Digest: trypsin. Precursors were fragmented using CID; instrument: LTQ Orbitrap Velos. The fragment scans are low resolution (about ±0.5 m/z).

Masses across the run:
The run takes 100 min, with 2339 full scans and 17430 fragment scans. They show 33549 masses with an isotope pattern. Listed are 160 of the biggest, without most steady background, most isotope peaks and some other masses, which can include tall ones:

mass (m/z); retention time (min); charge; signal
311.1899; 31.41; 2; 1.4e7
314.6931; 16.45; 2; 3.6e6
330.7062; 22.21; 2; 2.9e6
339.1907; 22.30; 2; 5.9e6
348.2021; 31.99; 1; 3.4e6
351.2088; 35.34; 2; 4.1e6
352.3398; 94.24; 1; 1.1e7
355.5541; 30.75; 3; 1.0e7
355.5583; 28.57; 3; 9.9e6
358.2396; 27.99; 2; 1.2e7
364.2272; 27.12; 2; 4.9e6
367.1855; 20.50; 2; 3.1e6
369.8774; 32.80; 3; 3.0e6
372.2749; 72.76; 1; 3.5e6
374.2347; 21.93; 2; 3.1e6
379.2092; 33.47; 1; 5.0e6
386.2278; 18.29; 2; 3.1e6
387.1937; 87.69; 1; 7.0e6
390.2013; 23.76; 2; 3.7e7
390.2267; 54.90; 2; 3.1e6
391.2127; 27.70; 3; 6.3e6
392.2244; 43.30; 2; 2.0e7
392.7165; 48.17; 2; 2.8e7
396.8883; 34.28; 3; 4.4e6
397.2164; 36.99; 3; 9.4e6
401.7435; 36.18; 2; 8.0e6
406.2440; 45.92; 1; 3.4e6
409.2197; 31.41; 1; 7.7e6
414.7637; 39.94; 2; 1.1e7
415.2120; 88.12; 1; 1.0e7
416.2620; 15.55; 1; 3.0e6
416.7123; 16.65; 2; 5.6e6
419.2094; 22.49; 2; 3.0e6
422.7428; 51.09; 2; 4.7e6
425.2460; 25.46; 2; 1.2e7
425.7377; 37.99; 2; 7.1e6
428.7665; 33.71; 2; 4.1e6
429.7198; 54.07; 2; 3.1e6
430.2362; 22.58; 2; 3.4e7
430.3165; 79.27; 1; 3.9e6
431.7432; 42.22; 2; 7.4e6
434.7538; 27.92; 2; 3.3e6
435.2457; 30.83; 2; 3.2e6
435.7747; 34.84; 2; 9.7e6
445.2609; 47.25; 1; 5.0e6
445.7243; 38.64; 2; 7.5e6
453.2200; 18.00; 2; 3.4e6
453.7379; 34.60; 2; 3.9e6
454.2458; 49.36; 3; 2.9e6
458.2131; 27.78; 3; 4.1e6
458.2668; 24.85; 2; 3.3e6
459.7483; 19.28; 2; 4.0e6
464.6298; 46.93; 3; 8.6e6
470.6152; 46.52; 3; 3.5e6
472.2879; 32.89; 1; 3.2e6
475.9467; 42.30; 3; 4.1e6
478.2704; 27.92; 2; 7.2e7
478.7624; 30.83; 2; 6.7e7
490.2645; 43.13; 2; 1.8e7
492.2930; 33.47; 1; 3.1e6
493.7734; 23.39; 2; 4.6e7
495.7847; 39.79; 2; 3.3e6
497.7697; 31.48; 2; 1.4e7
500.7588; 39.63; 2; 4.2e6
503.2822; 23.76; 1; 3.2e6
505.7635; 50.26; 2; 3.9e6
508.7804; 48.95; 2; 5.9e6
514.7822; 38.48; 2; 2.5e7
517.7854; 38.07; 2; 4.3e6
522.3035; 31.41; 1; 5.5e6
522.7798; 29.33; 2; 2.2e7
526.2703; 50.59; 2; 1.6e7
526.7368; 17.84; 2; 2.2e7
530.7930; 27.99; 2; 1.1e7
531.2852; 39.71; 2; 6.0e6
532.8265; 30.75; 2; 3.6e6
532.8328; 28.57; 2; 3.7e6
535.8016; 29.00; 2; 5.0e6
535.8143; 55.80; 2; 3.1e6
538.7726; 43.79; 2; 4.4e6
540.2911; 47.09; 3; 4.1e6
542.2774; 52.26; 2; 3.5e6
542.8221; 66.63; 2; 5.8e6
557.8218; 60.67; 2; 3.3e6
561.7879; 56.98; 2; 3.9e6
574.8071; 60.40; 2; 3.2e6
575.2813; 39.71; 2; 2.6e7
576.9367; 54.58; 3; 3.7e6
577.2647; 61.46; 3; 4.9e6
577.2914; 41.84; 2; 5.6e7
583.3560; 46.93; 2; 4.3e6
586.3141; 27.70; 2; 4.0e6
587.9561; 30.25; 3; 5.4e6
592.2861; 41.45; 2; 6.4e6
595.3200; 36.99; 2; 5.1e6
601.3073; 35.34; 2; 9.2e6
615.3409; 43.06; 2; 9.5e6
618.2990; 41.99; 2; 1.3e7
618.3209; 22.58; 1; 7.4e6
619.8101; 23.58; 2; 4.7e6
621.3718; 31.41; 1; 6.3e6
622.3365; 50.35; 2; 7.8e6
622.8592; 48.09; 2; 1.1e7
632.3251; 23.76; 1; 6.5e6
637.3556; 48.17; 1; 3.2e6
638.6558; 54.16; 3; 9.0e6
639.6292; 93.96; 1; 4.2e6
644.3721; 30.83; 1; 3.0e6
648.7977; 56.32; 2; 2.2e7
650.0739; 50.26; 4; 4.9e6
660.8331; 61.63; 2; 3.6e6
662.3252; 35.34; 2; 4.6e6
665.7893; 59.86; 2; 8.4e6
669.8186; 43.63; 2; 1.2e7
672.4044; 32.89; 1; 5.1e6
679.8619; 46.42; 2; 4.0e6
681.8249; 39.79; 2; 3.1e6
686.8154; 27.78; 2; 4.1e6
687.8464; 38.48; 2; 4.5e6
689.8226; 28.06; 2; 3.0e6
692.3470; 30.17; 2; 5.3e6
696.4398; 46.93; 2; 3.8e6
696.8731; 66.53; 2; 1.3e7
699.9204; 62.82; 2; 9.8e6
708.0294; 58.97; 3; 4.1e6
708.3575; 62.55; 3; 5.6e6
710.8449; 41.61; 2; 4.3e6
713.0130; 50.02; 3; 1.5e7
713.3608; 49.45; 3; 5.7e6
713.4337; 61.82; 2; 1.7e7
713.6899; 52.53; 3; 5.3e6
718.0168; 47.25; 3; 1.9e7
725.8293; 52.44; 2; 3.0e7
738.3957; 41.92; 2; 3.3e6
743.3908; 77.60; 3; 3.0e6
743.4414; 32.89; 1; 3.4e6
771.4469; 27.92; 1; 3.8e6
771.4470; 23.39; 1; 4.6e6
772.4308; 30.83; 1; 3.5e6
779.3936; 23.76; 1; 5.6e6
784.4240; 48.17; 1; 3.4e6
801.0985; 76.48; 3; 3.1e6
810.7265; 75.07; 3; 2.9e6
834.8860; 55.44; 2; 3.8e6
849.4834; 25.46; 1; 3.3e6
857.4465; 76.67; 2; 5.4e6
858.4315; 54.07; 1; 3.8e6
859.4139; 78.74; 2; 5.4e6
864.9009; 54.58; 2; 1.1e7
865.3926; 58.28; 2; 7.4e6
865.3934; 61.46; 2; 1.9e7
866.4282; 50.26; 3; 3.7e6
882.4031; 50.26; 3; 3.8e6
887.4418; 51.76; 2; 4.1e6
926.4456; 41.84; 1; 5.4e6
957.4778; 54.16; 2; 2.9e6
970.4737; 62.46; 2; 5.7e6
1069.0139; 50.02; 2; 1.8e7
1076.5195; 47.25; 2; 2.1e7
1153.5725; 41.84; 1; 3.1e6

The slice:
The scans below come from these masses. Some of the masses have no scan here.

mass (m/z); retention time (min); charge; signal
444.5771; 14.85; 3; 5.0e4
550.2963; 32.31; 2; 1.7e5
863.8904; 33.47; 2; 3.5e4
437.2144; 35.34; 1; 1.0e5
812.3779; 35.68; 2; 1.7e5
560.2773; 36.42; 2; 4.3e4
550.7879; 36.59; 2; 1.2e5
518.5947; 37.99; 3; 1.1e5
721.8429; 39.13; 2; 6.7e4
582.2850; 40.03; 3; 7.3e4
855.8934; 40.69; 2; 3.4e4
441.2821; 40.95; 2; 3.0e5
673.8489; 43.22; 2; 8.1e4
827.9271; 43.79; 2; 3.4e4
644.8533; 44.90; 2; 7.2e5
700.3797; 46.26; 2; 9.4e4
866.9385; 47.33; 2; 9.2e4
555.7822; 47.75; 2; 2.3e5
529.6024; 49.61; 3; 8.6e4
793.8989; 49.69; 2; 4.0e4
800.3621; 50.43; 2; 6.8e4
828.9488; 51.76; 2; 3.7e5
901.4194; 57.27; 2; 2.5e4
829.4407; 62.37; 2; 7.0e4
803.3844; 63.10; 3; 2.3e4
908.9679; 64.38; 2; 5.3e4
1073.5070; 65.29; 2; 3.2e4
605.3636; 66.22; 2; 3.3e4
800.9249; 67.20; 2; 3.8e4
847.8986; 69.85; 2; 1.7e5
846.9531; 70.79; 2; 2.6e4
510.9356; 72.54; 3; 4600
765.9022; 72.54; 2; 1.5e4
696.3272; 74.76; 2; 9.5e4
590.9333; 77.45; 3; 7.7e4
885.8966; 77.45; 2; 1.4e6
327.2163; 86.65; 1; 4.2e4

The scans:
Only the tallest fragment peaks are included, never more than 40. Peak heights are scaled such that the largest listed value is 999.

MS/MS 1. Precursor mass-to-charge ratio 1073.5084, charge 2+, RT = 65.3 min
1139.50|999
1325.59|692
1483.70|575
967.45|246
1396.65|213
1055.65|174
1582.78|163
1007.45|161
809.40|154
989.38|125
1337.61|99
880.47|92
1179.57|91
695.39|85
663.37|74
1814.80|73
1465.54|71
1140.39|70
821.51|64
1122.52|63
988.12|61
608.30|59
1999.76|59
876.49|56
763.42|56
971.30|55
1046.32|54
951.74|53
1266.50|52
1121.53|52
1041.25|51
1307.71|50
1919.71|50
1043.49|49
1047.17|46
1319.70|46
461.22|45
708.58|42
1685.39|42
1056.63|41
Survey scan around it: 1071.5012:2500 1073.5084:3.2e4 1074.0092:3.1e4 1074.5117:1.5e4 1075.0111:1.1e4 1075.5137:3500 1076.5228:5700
Peaks accounted for: y(11) (1139.50), y(12) (1325.59), y(14) (1483.70), y(9) (967.45), y(13) (1396.65), y(15) (1582.78), b(9) (1007.45), y(7) (809.40), b(9)-18 (989.38), b(13) (1337.61), y(8) (880.47), b(11) (1179.57), y(6) (695.39), b(6) (663.37), y(14)-18 (1465.54), y(11) 13C (1140.39), b(8) (821.51), y(11)-17 (1122.52), y(5) (608.30), b(19) (1999.76), b(12) (1266.50), y(11)-18 (1121.53), y(12)-18 (1307.71), y(18) (1919.71), b(13)-18 (1319.70), y(4) (461.22)
Hits:
1) LISSYVSAWGDSANSFENAK - 99%

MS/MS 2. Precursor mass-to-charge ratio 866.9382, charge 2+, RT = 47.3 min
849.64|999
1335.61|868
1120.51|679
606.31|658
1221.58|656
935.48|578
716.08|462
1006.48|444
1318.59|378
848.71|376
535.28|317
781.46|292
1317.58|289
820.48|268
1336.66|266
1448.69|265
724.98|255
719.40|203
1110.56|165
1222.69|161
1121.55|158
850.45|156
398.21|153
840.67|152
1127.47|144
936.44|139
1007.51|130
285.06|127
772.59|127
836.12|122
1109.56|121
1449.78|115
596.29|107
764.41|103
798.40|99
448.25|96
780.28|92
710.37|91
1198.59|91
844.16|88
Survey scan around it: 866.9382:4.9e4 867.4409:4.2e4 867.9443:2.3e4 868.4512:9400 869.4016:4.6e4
Peaks accounted for: y(13) (1335.61), y(11) (1120.51), y(6) (606.31), y(12) (1221.58), y(9) (935.48), y(14)-18^2 (716.08), y(10) (1006.48), y(13)-17 (1318.59), y(5) (535.28), y(15)^2 or b(8)-17 (781.46), y(13)-18 (1317.58), y(8) (820.48), y(13) 13C (1336.66), y(14) (1448.69), y(14)^2 (724.98), y(7) (719.40), b(11)-17 (1110.56), y(12) 13C (1222.69), y(11) 13C (1121.55), b(4) (398.21), b(11) (1127.47), y(9) 13C (936.44), y(10) 13C (1007.51), b(3) (285.06), y(15)-18^2 (772.59), b(11)-18 (1109.56), y(14) 13C (1449.78), b(6)-17 (596.29), b(8) (798.40), y(4) (448.25), b(7)-17 (710.37), b(12) (1198.59)
Hits:
1) GNILNTNADTIASETAK - 99%

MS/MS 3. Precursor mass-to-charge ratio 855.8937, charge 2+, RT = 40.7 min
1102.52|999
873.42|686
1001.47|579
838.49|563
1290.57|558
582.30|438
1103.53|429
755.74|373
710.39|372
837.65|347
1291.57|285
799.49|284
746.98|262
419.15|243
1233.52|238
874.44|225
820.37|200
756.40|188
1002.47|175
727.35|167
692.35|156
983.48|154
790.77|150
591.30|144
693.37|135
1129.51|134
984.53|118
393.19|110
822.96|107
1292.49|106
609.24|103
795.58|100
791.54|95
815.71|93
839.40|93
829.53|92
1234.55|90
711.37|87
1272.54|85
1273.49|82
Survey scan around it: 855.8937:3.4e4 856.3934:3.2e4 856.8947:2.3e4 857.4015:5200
Peaks accounted for: y(9) (1102.52), y(7) (873.42), y(8) (1001.47), b(8) (838.49), y(11) (1290.57), y(5) (582.30), y(9) 13C (1103.53), y(13)^2 (755.74), y(6) (710.39), y(11) 13C (1291.57), y(14)^2 (799.49), y(13)-18^2 (746.98), y(4) (419.15), y(10) (1233.52), y(7) 13C (874.44), b(8)-18 (820.37), y(8) 13C (1002.47), y(12)^2 (727.35), b(7)-18 or y(6)-18 (692.35), b(9)-18 or y(8)-18 (983.48), b(6)-18 (591.30), b(10) (1129.51), a(4) (393.19), b(6) (609.24), b(8) 13C (839.40), y(10) 13C (1234.55), y(6) 13C (711.37), y(11)-18 (1272.54), y(11)-18 13C (1273.49)
Hits:
1) LSGYGMTQYQYSGQK - 99%

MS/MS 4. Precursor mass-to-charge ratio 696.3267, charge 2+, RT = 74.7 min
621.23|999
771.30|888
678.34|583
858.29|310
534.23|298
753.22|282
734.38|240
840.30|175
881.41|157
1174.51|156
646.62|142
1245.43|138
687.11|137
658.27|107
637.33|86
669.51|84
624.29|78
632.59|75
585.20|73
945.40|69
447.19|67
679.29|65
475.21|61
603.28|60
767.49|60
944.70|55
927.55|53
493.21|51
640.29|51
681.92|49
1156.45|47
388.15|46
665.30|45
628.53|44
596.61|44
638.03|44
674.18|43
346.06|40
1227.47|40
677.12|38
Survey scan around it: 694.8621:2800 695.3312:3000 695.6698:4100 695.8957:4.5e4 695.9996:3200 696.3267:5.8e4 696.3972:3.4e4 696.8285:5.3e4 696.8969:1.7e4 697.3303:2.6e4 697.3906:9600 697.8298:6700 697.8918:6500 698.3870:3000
Peaks accounted for: y(6) (621.23), b(6) (771.30), b(7) (858.29), y(5) (534.23), b(6)-18 (753.22), y(7) (734.38), b(7)-18 (840.30), y(8) (881.41), b(10) (1174.51), b(11) (1245.43), parent-18^2 (687.11), b(5) (658.27), b(8) (945.40), y(4) (447.19), y(6)-18 (603.28), b(4)-18 (493.21), b(5)-18 (640.29), b(10)-18 (1156.45)
Hits:
1) FESFFLSSTQAQ - 99%

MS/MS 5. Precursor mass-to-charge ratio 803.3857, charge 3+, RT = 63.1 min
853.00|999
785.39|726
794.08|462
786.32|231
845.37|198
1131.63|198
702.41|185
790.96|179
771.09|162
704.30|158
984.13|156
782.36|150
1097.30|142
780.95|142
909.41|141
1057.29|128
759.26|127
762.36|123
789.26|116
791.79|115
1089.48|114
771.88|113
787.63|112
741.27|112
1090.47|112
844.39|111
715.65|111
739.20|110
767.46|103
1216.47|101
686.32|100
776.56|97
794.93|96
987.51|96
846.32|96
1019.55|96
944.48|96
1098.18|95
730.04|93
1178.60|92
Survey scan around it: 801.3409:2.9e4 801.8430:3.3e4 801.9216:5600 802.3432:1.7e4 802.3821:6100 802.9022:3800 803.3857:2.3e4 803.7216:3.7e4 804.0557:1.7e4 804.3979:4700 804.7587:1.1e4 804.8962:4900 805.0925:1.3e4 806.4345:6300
Peaks accounted for: -
Hits: none found

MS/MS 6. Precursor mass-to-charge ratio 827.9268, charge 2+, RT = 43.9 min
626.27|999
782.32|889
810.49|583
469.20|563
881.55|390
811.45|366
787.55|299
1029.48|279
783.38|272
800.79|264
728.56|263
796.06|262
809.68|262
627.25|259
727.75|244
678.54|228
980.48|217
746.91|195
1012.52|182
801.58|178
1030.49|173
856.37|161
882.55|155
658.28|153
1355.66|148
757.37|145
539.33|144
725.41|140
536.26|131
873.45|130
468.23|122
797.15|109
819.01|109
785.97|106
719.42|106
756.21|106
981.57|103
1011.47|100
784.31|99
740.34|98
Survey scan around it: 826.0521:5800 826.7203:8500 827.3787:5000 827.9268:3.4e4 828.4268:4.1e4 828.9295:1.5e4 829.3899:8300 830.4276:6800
Peaks accounted for: y(6) (626.27), y(8) (782.32), y(9) (881.55), b(10) (1029.48), y(8) 13C (783.38), y(6) 13C (627.25), y(14)^2 (727.75), y(13)^2 (678.54), y(10) (980.48), b(10)-17 (1012.52), b(10) 13C (1030.49), b(8)-17 (856.37), y(9) 13C (882.55), b(6)-17 (658.28), y(13) (1355.66), b(7)-17 (757.37), y(5) (539.33), y(7) (725.41), b(8) (873.45), y(4) (468.23), parent-18^2 (819.01), y(10) 13C (981.57), b(10)-18 (1011.47)
Hits:
1) SLVNNM[Oxidation]VVGVSAGYTK - 99%

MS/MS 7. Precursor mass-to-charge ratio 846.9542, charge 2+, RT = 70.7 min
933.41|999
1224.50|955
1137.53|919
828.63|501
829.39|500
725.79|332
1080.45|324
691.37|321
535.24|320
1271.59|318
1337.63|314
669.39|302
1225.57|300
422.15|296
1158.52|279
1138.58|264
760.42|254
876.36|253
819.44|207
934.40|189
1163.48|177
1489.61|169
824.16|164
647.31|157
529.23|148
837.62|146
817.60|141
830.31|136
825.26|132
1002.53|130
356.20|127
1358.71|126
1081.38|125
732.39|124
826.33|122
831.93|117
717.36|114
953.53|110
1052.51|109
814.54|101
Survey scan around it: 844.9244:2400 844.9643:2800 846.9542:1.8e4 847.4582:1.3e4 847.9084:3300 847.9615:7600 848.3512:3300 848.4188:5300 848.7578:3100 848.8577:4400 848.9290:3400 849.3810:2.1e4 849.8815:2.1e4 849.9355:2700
Peaks accounted for: y(10) (933.41), y(13) (1224.50), y(12) (1137.53), y(15)^2 (725.79), y(11) (1080.45), y(7) (691.37), y(5) (535.24), b(13) (1271.59), y(14) (1337.63), y(14)^2 (669.39), y(13) 13C (1225.57), y(4) (422.15), b(12) (1158.52), y(12) 13C (1138.58), b(7) (760.42), y(9) (876.36), y(8) (819.44), y(10) 13C (934.40), b(15) (1489.61), b(10) (1002.53), b(3) (356.20), b(14) (1358.71), y(11) 13C (1081.38), a(7) (732.39)
Hits:
1) EIIISGFGGQGVLSMGK - 99%

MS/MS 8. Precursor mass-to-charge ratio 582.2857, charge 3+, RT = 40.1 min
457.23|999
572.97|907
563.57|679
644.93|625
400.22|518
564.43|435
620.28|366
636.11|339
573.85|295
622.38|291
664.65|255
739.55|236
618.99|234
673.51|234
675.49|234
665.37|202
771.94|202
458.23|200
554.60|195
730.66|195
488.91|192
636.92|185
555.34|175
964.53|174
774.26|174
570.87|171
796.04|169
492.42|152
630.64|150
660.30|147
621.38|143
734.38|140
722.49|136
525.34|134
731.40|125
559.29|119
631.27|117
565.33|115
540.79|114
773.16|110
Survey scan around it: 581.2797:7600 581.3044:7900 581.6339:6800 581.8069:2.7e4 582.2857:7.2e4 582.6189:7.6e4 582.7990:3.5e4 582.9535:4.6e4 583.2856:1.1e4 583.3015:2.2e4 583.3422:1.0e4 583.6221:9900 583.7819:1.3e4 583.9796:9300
Peaks accounted for: y(5) (457.23), b(10)^2 or y(15)^3 (563.57), b(11)^2 (644.93), y(4) (400.22), y(6) (620.28), y(13)^2 (739.55), y(11)^2 (618.99), b(12)^2 (673.51), y(12)^2 (675.49), y(5) 13C (458.23), y(14)^2 (796.04), y(6) 13C (621.38), y(7) (734.38)
Hits:
1) GPIQLSHN[Deamidated]YNYGPAGR - 85%

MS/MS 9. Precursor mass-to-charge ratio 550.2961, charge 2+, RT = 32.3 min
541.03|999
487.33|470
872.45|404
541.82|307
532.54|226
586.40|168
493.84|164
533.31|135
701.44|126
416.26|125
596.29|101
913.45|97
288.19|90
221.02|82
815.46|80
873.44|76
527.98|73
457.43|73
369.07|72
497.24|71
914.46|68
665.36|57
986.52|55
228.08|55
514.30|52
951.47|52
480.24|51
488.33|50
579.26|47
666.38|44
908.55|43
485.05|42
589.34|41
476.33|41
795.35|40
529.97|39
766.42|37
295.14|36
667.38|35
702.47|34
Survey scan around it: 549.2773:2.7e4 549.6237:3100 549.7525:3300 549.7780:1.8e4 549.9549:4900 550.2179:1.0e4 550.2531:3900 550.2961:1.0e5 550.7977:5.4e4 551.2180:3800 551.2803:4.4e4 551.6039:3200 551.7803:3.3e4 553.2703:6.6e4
Peaks accounted for: parent-18^2 (541.03), y(4) (487.33), y(8) (872.45), y(5) (586.40), y(9)^2 (493.84), y(6) (701.44), y(3) (416.26), b(6)-17 (596.29), y(2) (288.19), y(7) (815.46), y(8) 13C (873.44), b(5)-17 (497.24), y(9) (986.52), b(2) (228.08), b(5) (514.30), y(4) 13C (488.33), b(9)-17 (908.55), b(8)-17 (795.35), y(6) 13C (702.47)
Hits:
1) INGNDVAQIR - 99%

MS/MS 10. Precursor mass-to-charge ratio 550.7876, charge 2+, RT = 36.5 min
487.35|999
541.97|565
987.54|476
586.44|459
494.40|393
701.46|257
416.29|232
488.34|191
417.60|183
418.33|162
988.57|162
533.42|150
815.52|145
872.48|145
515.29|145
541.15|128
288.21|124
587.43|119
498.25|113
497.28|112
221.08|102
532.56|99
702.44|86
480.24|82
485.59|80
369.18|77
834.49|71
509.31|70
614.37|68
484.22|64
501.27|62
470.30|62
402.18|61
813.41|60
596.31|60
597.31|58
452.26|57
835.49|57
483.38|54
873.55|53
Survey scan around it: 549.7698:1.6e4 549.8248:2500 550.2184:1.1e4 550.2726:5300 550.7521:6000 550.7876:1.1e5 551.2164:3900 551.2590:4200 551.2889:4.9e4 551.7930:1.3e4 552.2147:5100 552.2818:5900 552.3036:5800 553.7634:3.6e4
Relative to scan 9, this peptide measures about 0.98 Da heavier. The peaks in common include that scan's y(2), y(3), y(4), y(5), y(6), y(7) and y(8).
Peaks accounted for: y(4) (487.35), parent-18^2 (541.97), y(9) (987.54), y(5) (586.44), y(9)^2 (494.40), y(6) (701.46), y(3) (416.29), y(4) 13C (488.34), y(9) 13C (988.57), y(7) (815.52), y(8) (872.48), b(5) (515.29), y(2) (288.21), y(5) 13C (587.43), b(5)-17 (498.25), b(5)-18 (497.28), y(6) 13C (702.44), b(6) (614.37), y(4)-17 (470.30), b(8) (813.41), b(6)-18 (596.31), y(8) 13C (873.55)
Hits:
1) IN[Deamidated]GNDVAQIR - 99%

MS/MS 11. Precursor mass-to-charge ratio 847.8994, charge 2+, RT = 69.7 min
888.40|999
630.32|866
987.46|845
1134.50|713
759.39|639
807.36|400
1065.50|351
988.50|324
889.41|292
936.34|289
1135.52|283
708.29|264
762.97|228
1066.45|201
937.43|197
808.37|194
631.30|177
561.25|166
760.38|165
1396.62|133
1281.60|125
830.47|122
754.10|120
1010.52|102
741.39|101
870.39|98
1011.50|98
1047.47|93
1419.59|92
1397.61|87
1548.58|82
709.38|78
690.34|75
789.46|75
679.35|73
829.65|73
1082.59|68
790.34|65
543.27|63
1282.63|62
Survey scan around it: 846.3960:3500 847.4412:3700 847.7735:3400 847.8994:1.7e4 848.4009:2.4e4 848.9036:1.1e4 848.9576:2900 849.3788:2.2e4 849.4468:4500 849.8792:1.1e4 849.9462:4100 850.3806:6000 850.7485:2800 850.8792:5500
Peaks accounted for: y(7) (888.40), y(5) (630.32), y(8) (987.46), y(9) (1134.50), y(6) (759.39), b(7) (807.36), b(9) (1065.50), y(8) 13C (988.50), y(7) 13C (889.41), b(8) (936.34), y(9) 13C (1135.52), b(6) (708.29), y(12)^2 (762.97), b(9) 13C (1066.45), b(8) 13C (937.43), b(7) 13C (808.37), y(5) 13C (631.30), b(5) (561.25), y(6) 13C (760.38), y(11) (1396.62), y(10) (1281.60), y(6)-18 (741.39), y(7)-18 (870.39), b(9)-18 (1047.47), b(12) (1419.59), y(11) 13C (1397.61), b(13) (1548.58), b(6) 13C (709.38), b(6)-18 (690.34), b(7)-18 (789.46), b(5)-18 (543.27), y(10) 13C (1282.63)
Hits:
1) GLQDFFVEEPQEEK - 99%

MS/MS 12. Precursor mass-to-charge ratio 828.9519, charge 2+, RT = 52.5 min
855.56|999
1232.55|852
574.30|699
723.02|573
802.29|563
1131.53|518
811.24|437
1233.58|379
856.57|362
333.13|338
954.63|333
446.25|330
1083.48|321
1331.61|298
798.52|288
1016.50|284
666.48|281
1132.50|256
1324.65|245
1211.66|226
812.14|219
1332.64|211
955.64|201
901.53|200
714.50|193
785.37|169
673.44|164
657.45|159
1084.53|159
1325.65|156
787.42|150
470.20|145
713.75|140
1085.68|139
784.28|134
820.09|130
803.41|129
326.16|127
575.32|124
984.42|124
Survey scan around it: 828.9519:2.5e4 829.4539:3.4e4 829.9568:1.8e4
Peaks accounted for: y(11) (1232.55), y(5) (574.30), y(13)^2 (723.02), y(10) (1131.53), y(11) 13C (1233.58), y(3) (333.13), y(4) (446.25), b(10) (1083.48), y(12) (1331.61), y(9) (1016.50), y(12)^2 (666.48), y(10) 13C (1132.50), b(12) (1324.65), b(11) (1211.66), y(12) 13C (1332.64), y(8) (901.53), y(6) (673.44), y(12)-18^2 (657.45), b(10) 13C (1084.53), b(12) 13C (1325.65), y(7) (787.42), parent-18^2 (820.09), b(3) (326.16), y(5) 13C (575.32), b(9) (984.42)
Hits:
1) VLIVTDDNNVQLSAR - 99%

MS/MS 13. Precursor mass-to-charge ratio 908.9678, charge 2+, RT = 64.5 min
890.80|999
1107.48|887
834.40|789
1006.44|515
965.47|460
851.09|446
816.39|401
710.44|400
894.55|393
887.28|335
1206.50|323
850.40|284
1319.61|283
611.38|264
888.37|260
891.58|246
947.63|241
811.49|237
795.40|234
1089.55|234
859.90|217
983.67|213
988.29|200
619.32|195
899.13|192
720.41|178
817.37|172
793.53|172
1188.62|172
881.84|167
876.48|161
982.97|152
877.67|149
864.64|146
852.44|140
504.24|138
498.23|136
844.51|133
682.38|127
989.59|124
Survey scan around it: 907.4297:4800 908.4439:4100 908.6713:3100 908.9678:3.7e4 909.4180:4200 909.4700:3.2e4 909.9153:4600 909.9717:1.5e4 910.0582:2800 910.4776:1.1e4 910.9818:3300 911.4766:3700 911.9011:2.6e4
Peaks accounted for: y(10) (1107.48), y(7) (834.40), y(9) (1006.44), b(10)-18 (965.47), y(7)-18 (816.39), b(7) (710.44), b(9)-18 (894.55), y(11) (1206.50), y(12) (1319.61), b(6) (611.38), b(8) (811.49), b(10) (983.67), y(5) (619.32), y(6) (720.41), b(8)-18 (793.53), y(4) (504.24), b(5) (498.23), a(7) (682.38)
Hits:
1) GLDIVIVTTANTDEEAR - 99%

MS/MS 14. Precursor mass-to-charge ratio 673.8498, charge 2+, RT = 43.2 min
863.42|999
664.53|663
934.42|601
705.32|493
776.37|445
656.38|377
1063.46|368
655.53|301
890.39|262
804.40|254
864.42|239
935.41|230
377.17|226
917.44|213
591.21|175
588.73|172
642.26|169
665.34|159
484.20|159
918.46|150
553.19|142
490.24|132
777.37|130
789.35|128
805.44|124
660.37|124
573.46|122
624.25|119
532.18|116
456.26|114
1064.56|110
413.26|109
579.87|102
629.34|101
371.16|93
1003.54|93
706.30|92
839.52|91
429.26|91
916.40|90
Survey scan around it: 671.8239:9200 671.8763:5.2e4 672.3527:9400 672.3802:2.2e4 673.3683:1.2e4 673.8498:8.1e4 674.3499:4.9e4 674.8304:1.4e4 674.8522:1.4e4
Peaks accounted for: y(8) (863.42), parent-18^2 (664.53), y(9) (934.42), y(6) (705.32), y(7) (776.37), y(10) (1063.46), y(8) 13C (864.42), y(9) 13C (935.41), y(3) (377.17), y(9)-17 (917.44), y(5) (591.21), y(11)^2 (588.73), b(7) (642.26), b(5) (484.20), y(9)-17 13C (918.46), b(6)-18 (553.19), y(4) (490.24), y(7) 13C (777.37), b(7)-18 (624.25), y(10)^2 (532.18), a(5) (456.26), y(10) 13C (1064.56), b(4) (413.26), y(6) 13C (706.30), y(9)-18 (916.40)
Hits:
1) LGIEASANTLSDR - 99%

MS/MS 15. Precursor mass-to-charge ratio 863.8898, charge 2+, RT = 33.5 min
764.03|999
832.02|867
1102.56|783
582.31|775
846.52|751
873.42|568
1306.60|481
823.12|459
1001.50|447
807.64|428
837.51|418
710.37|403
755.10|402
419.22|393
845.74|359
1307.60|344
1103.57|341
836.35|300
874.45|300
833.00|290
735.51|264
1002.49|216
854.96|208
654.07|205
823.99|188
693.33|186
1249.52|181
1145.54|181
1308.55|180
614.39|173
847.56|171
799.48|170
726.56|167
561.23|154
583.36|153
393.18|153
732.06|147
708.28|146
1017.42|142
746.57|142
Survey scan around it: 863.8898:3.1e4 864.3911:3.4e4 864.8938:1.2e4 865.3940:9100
Against scan 3, the neutral mass is about 15.99 Da heavier. The peaks in common include scan 3's y(4), y(5), y(6), y(7), y(8) and y(9). Moved by the same mass, divided by the ion's charge: that scan's b(10) to 1145.54, y(10) to 1249.52, y(11) to 1306.60, y(12)^2 to 735.51, y(13)^2 to 764.03.
Peaks accounted for: y(13)^2 (764.03), y(9) (1102.56), y(5) (582.31), y(7) (873.42), y(11) (1306.60), y(8) (1001.50), y(14)^2 (807.64), y(6) (710.37), y(4) (419.22), y(11) 13C (1307.60), y(9) 13C (1103.57), b(8)-18 (836.35), y(7) 13C (874.45), y(12)^2 (735.51), y(8) 13C (1002.49), parent-18^2 (854.96), y(11)^2 (654.07), y(6)-17 (693.33), y(10) (1249.52), b(10) (1145.54), y(5) 13C (583.36), a(4) (393.18), b(7)-18 (708.28), b(9) (1017.42)
Hits:
1) LSGYGM[Oxidation]TQYQYSGQK - 99%

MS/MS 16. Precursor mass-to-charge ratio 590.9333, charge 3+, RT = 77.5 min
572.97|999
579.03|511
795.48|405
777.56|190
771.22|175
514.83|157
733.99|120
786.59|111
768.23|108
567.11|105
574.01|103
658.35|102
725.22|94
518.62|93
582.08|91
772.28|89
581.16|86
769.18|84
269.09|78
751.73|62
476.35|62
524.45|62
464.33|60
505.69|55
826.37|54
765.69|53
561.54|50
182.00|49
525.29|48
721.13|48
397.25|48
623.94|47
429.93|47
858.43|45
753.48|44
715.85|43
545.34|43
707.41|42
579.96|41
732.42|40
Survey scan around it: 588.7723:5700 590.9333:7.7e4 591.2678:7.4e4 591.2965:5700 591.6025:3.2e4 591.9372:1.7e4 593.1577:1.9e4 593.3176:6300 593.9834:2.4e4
Peaks accounted for: b(10)-18^2 or y(5)-17 (579.03), b(14)^2 (795.48), b(6) (771.22), b(9)-18^2 (514.83), b(14)-18^2 (786.59), b(5) (658.35), y(6) (725.22), b(6) 13C (772.28), y(2) (269.09), b(8)-18^2 (464.33), y(7) (826.37), y(1) (182.00), y(3) (397.25), b(11)^2 (623.94), b(7)^2 (429.93), b(7) (858.43), b(6)-18 (753.48), y(6)-18 (707.41)
Hits:
1) FESFFLSSTEAQQSY - 99%

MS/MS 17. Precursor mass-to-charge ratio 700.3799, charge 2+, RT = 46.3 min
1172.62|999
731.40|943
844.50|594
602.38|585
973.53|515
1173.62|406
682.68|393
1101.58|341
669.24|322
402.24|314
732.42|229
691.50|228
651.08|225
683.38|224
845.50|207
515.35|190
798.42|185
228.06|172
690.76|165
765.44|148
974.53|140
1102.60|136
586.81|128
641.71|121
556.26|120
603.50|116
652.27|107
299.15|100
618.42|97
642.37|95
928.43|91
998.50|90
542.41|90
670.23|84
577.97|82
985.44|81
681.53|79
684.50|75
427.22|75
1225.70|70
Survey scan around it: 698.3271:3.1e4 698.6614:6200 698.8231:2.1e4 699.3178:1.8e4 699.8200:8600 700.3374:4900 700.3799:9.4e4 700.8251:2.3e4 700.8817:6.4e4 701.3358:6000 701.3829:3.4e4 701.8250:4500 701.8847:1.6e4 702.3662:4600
Peaks accounted for: y(10) (1172.62), y(6) (731.40), y(7) (844.50), y(5) (602.38), y(8) (973.53), y(10) 13C (1173.62), y(9) (1101.58), b(6) (669.24), y(3) (402.24), y(6) 13C (732.42), parent-18^2 (691.50), y(11)^2 (651.08), y(7) 13C (845.50), y(4) (515.35), b(7) (798.42), b(2) (228.06), y(8) 13C (974.53), y(9) 13C (1102.60), y(10)^2 (586.81), b(5) (556.26), y(5) 13C (603.50), b(3) (299.15), b(9) (998.50), y(9)-18^2 (542.41), b(6) 13C (670.23), y(10)-18^2 (577.97), b(4) (427.22), b(11) (1225.70)
Hits:
1) VQAQEIESLNIR - 99%

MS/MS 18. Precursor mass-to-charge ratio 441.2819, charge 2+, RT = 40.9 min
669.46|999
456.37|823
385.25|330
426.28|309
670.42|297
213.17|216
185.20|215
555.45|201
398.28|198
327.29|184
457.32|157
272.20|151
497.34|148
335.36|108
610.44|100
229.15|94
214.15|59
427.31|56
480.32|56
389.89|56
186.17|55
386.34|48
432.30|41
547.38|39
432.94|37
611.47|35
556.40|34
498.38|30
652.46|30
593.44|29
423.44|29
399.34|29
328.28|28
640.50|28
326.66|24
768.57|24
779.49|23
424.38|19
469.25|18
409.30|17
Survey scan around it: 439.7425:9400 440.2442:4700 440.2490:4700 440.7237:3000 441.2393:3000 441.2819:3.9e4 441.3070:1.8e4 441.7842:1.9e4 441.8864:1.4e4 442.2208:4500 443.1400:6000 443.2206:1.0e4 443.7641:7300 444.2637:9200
Peaks accounted for: y(6) (669.46), y(4) (456.37), y(3) (385.25), b(4) (426.28), y(6) 13C (670.42), b(2) (213.17), a(2) (185.20), y(5) (555.45), a(4) (398.28), b(3) (327.29), y(4) 13C (457.32), y(2) (272.20), b(5) (497.34), y(6)^2 (335.36), b(6) (610.44), y(4)^2 (229.15), b(4) 13C (427.31), b(5)-17 (480.32), y(3) 13C (386.34), parent-18^2 (432.30), b(6) 13C (611.47), y(5) 13C (556.40), b(5) 13C (498.38), y(6)-17 (652.46), b(6)-17 (593.44), y(7) (768.57), b(4)-17 (409.30)
Hits:
1) LVNVALPR - 99%

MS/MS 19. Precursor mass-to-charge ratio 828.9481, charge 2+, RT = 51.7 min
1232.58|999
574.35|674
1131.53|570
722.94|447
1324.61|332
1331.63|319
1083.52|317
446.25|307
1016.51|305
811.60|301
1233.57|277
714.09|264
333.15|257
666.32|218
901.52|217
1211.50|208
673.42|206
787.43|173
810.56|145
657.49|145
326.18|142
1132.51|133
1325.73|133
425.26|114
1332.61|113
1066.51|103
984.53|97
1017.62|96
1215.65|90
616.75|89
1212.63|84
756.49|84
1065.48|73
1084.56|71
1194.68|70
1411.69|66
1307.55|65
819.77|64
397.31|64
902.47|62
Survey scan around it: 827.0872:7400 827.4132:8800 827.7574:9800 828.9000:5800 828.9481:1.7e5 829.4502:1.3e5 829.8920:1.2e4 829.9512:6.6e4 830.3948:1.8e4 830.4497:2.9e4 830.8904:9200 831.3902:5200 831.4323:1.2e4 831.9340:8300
Same precursor as scan 12. Recurring here: that scan's y(7), y(8), y(9), y(10), y(11), y(12), y(12)^2 and y(13)^2.
Peaks accounted for: y(11) (1232.58), y(5) (574.35), y(10) (1131.53), y(13)^2 (722.94), b(12) (1324.61), y(12) (1331.63), b(10) (1083.52), y(4) (446.25), y(9) (1016.51), y(11) 13C (1233.57), y(13)-18^2 (714.09), y(3) (333.15), y(12)^2 (666.32), y(8) (901.52), b(11) (1211.50), y(6) (673.42), y(7) (787.43), y(12)-18^2 (657.49), b(3) (326.18), y(10) 13C (1132.51), b(12) 13C (1325.73), b(4) (425.26), y(12) 13C (1332.61), b(10)-17 (1066.51), b(9) (984.53), y(9) 13C (1017.62), y(11)^2 (616.75), b(11) 13C (1212.63), b(7) (756.49), b(10)-18 (1065.48), b(10) 13C (1084.56), b(11)-17 (1194.68), b(13) (1411.69), b(12)-17 (1307.55), parent-18^2 (819.77), a(4) (397.31), y(8) 13C (902.47)
Hits:
1) VLIVTDDNNVQLSAR - 99%

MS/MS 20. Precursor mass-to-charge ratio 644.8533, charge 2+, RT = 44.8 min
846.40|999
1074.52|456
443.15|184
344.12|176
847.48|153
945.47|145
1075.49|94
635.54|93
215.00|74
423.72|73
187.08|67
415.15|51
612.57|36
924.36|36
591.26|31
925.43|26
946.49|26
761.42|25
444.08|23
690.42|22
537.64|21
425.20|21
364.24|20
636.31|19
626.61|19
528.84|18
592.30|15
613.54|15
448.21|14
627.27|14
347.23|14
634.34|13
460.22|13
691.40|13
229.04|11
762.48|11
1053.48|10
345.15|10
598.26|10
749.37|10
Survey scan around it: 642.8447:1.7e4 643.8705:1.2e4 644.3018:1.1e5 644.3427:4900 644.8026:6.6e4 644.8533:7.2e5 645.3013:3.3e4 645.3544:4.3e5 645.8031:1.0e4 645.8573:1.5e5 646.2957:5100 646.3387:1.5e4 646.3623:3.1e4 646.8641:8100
Peaks accounted for: y(8) (846.40), y(10) (1074.52), b(4) (443.15), b(3) (344.12), y(8) 13C (847.48), y(9) (945.47), y(10) 13C (1075.49), parent-18^2 (635.54), b(2) (215.00), y(8)^2 (423.72), a(2) (187.08), b(9)-18 (924.36), y(9) 13C (946.49), b(4) 13C (444.08), y(10)^2 (537.64), b(4)-18 (425.20), y(4) (448.21), y(3) (347.23)
Hits:
1) TIEVPDSVTVTK - 99%

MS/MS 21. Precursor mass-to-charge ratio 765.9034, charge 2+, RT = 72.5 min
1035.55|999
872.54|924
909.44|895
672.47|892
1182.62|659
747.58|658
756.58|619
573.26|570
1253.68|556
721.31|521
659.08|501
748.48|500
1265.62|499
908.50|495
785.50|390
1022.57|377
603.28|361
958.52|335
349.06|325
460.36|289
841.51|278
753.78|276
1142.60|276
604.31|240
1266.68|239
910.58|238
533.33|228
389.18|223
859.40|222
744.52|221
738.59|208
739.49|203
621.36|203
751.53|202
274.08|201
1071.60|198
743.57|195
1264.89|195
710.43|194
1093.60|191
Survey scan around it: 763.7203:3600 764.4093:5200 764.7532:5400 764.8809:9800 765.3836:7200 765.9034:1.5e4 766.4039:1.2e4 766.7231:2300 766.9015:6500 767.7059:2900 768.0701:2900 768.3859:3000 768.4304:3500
Peaks accounted for: y(9) (1035.55), y(8) (872.54), y(6) (672.47), y(10) (1182.62), parent-18^2 (756.58), y(5) (573.26), y(11) (1253.68), y(7) (785.50), b(8) (958.52), b(3) (349.06), y(4) (460.36), b(7)-18 (841.51), b(10) (1142.60), y(3) (389.18), b(7) (859.40), y(2) (274.08), b(9) (1071.60)
Hits:
1) NYAFYSIVIADVR - 99%

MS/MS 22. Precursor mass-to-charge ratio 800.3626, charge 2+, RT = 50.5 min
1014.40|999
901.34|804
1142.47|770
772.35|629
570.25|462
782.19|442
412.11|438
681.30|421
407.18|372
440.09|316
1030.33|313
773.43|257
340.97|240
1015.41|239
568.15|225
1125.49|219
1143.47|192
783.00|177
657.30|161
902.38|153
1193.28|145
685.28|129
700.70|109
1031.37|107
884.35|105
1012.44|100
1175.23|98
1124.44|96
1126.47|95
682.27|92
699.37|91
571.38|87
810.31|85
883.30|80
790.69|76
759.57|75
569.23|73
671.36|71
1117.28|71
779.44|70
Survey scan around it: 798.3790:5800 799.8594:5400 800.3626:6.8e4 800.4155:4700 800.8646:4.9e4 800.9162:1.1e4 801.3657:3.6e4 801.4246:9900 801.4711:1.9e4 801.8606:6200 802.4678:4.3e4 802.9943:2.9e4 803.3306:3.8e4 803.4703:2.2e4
Peaks accounted for: -
Hits: unidentified

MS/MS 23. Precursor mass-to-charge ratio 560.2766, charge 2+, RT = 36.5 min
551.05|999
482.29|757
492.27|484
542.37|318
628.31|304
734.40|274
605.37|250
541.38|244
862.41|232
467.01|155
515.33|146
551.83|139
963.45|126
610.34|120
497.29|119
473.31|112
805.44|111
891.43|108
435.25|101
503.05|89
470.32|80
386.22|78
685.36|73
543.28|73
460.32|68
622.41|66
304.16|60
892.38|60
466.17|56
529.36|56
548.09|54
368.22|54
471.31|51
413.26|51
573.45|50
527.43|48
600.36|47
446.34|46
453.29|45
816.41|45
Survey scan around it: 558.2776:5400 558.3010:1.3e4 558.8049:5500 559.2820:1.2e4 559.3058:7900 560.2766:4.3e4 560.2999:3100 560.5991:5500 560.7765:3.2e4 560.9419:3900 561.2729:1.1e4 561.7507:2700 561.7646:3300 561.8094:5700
Peaks accounted for: parent-18^2 (551.05), y(9)^2 (482.29), y(4) (492.27), b(7) (628.31), y(6) (734.40), y(5) (605.37), y(8) (862.41), b(6) (515.33), y(9) (963.45), b(7)-18 (610.34), b(6)-18 (497.29), y(9)-18^2 (473.31), y(7) (805.44), y(3) (435.25), b(5) (386.22), b(8) (685.36), y(2) (304.16), b(5)-18 (368.22), a(7) (600.36), b(9) (816.41)
Hits:
1) GVTGAELGMER - 99%

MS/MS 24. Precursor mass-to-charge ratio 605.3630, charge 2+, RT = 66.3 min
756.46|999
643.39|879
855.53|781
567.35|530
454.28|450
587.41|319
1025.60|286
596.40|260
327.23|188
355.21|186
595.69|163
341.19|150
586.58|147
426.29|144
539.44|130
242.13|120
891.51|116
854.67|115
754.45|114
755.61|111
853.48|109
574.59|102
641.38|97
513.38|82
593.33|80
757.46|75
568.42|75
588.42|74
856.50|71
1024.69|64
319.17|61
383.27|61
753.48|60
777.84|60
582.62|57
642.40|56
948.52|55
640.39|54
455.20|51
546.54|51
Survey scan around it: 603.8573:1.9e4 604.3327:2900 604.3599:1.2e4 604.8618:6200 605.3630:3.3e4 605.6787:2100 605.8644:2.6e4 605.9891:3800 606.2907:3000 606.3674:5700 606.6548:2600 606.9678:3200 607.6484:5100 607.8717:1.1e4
Peaks accounted for: y(7) (756.46), y(6) (643.39), y(8) (855.53), b(6) (567.35), b(5) (454.28), y(10) (1025.60), parent-18^2 (596.40), a(4) (327.23), b(4) (355.21), a(5) (426.29), b(3) (242.13), b(9) (891.51), y(10)^2 (513.38), y(7) 13C (757.46), b(6) 13C (568.42), y(8) 13C (856.50), y(3) (319.17), b(5) 13C (455.20)
Hits:
1) AIGLVLPNLN[Deamidated]GK - 85%
2) AIGLVVPELNGK - 10%
Another sequence also explains some of the peaks.

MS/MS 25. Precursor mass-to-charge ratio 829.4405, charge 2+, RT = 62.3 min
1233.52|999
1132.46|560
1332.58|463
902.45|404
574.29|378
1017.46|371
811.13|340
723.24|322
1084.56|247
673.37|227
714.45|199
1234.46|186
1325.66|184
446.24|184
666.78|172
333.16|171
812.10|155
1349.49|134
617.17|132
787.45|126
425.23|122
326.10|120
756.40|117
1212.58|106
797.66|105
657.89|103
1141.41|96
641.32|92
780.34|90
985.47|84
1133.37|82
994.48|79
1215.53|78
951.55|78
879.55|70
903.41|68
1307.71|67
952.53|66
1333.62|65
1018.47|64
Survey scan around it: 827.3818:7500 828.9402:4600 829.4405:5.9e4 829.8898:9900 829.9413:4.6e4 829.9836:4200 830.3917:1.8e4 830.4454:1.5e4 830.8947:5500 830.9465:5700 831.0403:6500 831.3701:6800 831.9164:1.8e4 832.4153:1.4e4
Relative to scan 12, this peptide measures about 0.98 Da heavier. Shared peaks include that scan's b(3), y(3), y(4), y(5), y(6), y(7), y(12)^2 and y(13)^2.
Peaks accounted for: y(11) (1233.52), y(10) (1132.46), y(12) (1332.58), y(8) (902.45), y(5) (574.29), y(9) (1017.46), y(13)^2 (723.24), b(10) (1084.56), y(6) (673.37), y(13)-18^2 (714.45), y(11) 13C (1234.46), b(12) (1325.66), y(4) (446.24), y(12)^2 (666.78), y(3) (333.16), y(11)^2 (617.17), y(7) (787.45), b(4) (425.23), b(3) (326.10), b(7) (756.40), b(11) (1212.58), y(12)-18^2 (657.89), b(6) (641.32), y(14)^2 (780.34), b(9) (985.47), y(10) 13C (1133.37), y(11)-18 (1215.53), y(8) 13C (903.41), b(12)-18 (1307.71), y(12) 13C (1333.62), y(9) 13C (1018.47)
Hits:
1) VLIVTDDN[Deamidated]NVQLSAR - 90%
2) VLIVTDDNN[Deamidated]VQLSAR - 5%
Too few site-determining ions to place the modification firmly.

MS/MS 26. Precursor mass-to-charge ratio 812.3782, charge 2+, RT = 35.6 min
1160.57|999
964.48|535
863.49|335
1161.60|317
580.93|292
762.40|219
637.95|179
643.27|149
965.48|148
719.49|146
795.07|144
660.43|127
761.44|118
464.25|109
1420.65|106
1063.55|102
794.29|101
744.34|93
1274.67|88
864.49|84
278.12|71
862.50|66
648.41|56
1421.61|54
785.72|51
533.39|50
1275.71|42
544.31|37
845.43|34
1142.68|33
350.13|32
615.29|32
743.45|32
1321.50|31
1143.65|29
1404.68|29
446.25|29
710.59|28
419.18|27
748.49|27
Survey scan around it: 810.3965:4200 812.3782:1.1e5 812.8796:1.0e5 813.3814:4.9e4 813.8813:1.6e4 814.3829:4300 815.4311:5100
Peaks accounted for: y(11) (1160.57), y(9) (964.48), y(8) (863.49), y(11) 13C (1161.60), y(11)^2 (580.93), y(7) (762.40), y(12)^2 (637.95), b(6)-17 (643.27), y(9) 13C (965.48), y(13)^2 (719.49), b(6) (660.43), b(7) (761.44), b(4) (464.25), b(13) (1420.65), y(10) (1063.55), b(7)-17 (744.34), y(12) (1274.67), y(8) 13C (864.49), b(8) (862.50), y(6) (648.41), b(13) 13C (1421.61), y(5) (533.39), y(12) 13C (1275.71), b(5)-17 (544.31), y(11)-18 (1142.68), b(3) (350.13), b(7)-18 (743.45), b(12) (1321.50), b(4)-18 (446.25), y(13)-18^2 (710.59)
Hits:
1) GEYNPVTTNDTEVGK - 99%

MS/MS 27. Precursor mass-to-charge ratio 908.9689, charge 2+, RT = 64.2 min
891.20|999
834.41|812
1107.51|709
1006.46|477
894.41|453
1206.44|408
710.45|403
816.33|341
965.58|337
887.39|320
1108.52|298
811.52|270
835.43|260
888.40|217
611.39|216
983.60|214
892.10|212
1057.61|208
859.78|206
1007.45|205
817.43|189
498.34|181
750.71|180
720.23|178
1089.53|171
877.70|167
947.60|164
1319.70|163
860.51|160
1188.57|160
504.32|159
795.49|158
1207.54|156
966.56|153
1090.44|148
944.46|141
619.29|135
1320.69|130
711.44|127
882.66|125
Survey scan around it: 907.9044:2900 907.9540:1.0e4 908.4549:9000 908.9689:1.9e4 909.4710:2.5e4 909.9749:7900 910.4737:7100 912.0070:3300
The same precursor as scan 13 and at about the same time. The peaks in common include that scan's y(4), y(5), y(6), y(7), y(9), y(10), y(11) and y(12).
Peaks accounted for: y(7) (834.41), y(10) (1107.51), y(9) (1006.46), y(11) (1206.44), b(7) (710.45), y(7)-18 (816.33), b(10)-18 (965.58), y(10) 13C (1108.52), b(8) (811.52), y(7) 13C (835.43), b(6) (611.39), b(10) (983.60), y(9) 13C (1007.45), y(7)-18 13C (817.43), b(5) (498.34), y(6) (720.23), y(10)-18 (1089.53), y(12) (1319.70), y(11)-18 (1188.57), y(4) (504.32), y(11) 13C (1207.54), b(10)-18 13C (966.56), y(5) (619.29), y(12) 13C (1320.69), b(7) 13C (711.44)
Hits:
1) GLDIVIVTTANTDEEAR - 99%

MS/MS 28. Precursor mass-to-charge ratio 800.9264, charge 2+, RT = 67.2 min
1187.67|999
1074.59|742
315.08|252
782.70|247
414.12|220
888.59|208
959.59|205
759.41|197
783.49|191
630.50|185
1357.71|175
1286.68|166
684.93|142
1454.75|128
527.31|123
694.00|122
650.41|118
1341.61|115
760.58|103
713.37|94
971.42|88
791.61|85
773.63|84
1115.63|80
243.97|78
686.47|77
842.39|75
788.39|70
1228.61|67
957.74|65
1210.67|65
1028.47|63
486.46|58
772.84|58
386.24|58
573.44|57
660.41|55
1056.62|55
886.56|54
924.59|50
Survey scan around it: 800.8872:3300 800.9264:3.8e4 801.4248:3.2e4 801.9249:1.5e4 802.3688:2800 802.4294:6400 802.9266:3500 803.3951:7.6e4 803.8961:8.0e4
Peaks accounted for: y(11) (1187.67), y(10) (1074.59), b(3) (315.08), b(4) (414.12), y(8) (888.59), y(9) (959.59), y(7) (759.41), y(6) (630.50), y(13) (1357.71), y(12) (1286.68), b(14) (1454.75), b(5) (527.31), b(13) (1341.61), y(7) 13C (760.58), b(7) (713.37), b(9) (971.42), b(11) (1115.63), b(2) (243.97), b(8) (842.39), b(12) (1228.61), b(12)-18 (1210.67), b(10) (1028.47), y(4) (486.46), a(4) (386.24), y(5) (573.44), y(10)-18 (1056.62)
Hits:
1) DQAVIDAEEGSLLLK - 99%

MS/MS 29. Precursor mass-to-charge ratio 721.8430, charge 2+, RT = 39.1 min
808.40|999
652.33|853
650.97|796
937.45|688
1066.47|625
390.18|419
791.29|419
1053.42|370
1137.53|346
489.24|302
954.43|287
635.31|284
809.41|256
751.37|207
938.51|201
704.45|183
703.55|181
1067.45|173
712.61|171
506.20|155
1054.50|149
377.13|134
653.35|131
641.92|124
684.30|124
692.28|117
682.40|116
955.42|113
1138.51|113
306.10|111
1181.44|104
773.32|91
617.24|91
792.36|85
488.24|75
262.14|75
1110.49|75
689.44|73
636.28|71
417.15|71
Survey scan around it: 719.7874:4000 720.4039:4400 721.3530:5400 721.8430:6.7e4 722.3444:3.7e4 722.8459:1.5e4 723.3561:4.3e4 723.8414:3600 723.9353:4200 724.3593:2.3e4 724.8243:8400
Peaks accounted for: y(8) (808.40), y(6) (652.33), y(12)^2 (650.97), y(9) (937.45), y(10) (1066.47), y(4) (390.18), b(8) (791.29), b(10) (1053.42), y(11) (1137.53), y(5) (489.24), b(9) (954.43), b(6) or y(6)-17 (635.31), y(8) 13C (809.41), y(7) (751.37), y(9) 13C (938.51), y(10) 13C (1067.45), b(5) (506.20), b(10) 13C (1054.50), b(4) (377.13), y(6) 13C (653.35), y(12)-18^2 (641.92), b(7) (692.28), b(9) 13C (955.42), y(11) 13C (1138.51), b(3) (306.10), b(12) (1181.44), b(8)-18 (773.32), b(6)-18 (617.24), b(8) 13C (792.36), b(5)-18 (488.24), y(2) (262.14), b(11) (1110.49)
Hits:
1) AAYAEEGVYVGADK - 99%

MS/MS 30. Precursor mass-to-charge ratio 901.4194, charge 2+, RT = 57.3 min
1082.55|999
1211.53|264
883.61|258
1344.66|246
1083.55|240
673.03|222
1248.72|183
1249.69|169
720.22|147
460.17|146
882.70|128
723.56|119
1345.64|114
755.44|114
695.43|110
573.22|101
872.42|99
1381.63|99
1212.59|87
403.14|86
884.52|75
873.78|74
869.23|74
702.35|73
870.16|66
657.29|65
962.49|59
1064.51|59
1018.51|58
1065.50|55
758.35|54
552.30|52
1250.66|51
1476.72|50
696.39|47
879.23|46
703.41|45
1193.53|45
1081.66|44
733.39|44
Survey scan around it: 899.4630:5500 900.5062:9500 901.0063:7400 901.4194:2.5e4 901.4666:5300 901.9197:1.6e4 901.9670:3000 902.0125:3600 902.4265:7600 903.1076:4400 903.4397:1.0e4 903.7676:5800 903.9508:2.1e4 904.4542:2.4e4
Peaks accounted for: y(9) (1082.55), y(10) (1211.53), b(12)-17 (1344.66), y(9) 13C (1083.55), b(6) (720.22), b(4)-18 (460.17), b(12)-17 13C (1345.64), y(13)^2 (755.44), b(5)-18 (573.22), y(7) (872.42), y(12) (1381.63), y(10) 13C (1212.59), b(3)-18 (403.14), b(6)-18 (702.35), y(5) (657.29), y(9)-18 (1064.51), y(6) (758.35), y(4)-18 (552.30), y(10)-18 (1193.53)
Hits:
1) EYQGLEPLNTSEFM[Oxidation]K - 99%

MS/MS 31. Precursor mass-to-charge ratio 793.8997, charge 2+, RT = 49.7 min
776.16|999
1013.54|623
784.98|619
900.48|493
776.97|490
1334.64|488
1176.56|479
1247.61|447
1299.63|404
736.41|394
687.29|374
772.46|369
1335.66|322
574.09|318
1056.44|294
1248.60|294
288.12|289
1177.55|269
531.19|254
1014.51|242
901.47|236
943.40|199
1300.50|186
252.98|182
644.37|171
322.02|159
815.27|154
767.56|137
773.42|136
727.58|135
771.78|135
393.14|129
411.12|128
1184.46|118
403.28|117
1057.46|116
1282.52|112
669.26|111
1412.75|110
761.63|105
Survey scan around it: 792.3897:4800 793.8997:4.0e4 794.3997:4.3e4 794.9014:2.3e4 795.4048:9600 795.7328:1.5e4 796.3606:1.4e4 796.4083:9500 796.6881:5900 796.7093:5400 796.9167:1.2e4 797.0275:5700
Peaks accounted for: y(8) (1013.54), parent-18^2 (784.98), y(7) (900.48), y(11) (1334.64), y(9) (1176.56), y(10) (1247.61), b(11) (1299.63), y(12)^2 (736.41), b(6) (687.29), y(6) (772.46), y(11) 13C (1335.66), b(5) (574.09), b(9) (1056.44), y(10) 13C (1248.60), y(2) (288.12), y(9) 13C (1177.55), y(4) (531.19), y(8) 13C (1014.51), y(7) 13C (901.47), b(8) (943.40), b(11) 13C (1300.50), b(2) (252.98), y(5) (644.37), b(3)-18 (322.02), b(7) (815.27), y(6) 13C (773.42), b(4)-18 (393.14), b(4) (411.12), b(10) (1184.46), y(3) (403.28), b(9) 13C (1057.46), b(11)-17 (1282.52), b(6)-18 (669.26), b(12) (1412.75)
Hits:
1) DHSAYLQQIQDLR - 99%

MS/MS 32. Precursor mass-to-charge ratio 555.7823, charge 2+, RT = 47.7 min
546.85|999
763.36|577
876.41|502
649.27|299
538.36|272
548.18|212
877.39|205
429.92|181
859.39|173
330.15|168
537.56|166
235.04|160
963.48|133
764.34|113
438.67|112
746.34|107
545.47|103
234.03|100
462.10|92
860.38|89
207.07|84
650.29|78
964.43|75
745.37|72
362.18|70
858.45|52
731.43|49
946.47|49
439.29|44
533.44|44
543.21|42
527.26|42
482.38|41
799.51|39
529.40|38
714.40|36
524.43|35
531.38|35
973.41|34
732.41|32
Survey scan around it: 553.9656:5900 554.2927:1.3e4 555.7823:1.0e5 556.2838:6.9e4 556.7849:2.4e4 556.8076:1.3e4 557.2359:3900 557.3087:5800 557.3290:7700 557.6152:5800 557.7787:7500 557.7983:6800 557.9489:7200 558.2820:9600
Peaks accounted for: parent-18^2 (546.85), y(6) (763.36), y(7) (876.41), y(5) (649.27), y(4) (548.18), b(7) (877.39), y(7)-18^2 (429.92), b(7)-18 or y(7)-17 (859.39), b(3)-18 (330.15), b(2) (235.04), y(8) (963.48), y(6) 13C (764.34), y(7)^2 (438.67), y(6)-17 (746.34), y(2) (234.03), b(4) (462.10), a(2) (207.07), y(5) 13C (650.29), b(8) (964.43), y(6)-18 (745.37), y(3) (362.18), y(7)-18 (858.45), b(6)-18 (731.43), y(8)^2 (482.38)
Hits:
1) FSLNTWQSK - 99%

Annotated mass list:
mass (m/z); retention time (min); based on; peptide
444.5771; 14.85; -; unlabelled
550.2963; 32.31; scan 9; INGNDVAQIR
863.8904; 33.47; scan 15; LSGYGM[Oxidation]TQYQYSGQK
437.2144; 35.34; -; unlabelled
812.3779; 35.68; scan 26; GEYNPVTTNDTEVGK
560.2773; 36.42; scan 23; GVTGAELGMER
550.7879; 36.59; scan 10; IN[Deamidated]GNDVAQIR
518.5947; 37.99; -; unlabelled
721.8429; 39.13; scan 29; AAYAEEGVYVGADK
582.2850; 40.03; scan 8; GPIQLSHN[Deamidated]YNYGPAGR
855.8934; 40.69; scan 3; LSGYGMTQYQYSGQK
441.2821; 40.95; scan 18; LVNVALPR
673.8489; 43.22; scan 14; LGIEASANTLSDR
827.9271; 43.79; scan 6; SLVNNM[Oxidation]VVGVSAGYTK
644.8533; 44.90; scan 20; TIEVPDSVTVTK
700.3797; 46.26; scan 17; VQAQEIESLNIR
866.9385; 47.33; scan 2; GNILNTNADTIASETAK
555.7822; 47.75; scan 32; FSLNTWQSK
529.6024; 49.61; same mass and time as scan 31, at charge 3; DHSAYLQQIQDLR
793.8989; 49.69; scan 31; DHSAYLQQIQDLR
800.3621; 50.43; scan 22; unlabelled
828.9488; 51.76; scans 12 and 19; VLIVTDDNNVQLSAR
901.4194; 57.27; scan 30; EYQGLEPLNTSEFM[Oxidation]K
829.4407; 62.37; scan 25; VLIVTDDN[Deamidated]NVQLSAR (site uncertain)
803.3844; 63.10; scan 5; unlabelled
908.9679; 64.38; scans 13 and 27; GLDIVIVTTANTDEEAR
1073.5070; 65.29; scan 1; LISSYVSAWGDSANSFENAK
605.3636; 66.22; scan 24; AIGLVLPNLN[Deamidated]GK
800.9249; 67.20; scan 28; DQAVIDAEEGSLLLK
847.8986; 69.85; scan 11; GLQDFFVEEPQEEK
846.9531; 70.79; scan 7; EIIISGFGGQGVLSMGK
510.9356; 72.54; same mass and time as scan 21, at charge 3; NYAFYSIVIADVR
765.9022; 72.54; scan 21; NYAFYSIVIADVR
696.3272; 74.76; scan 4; FESFFLSSTQAQ
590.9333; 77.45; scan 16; FESFFLSSTEAQQSY
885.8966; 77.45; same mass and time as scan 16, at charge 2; FESFFLSSTEAQQSY
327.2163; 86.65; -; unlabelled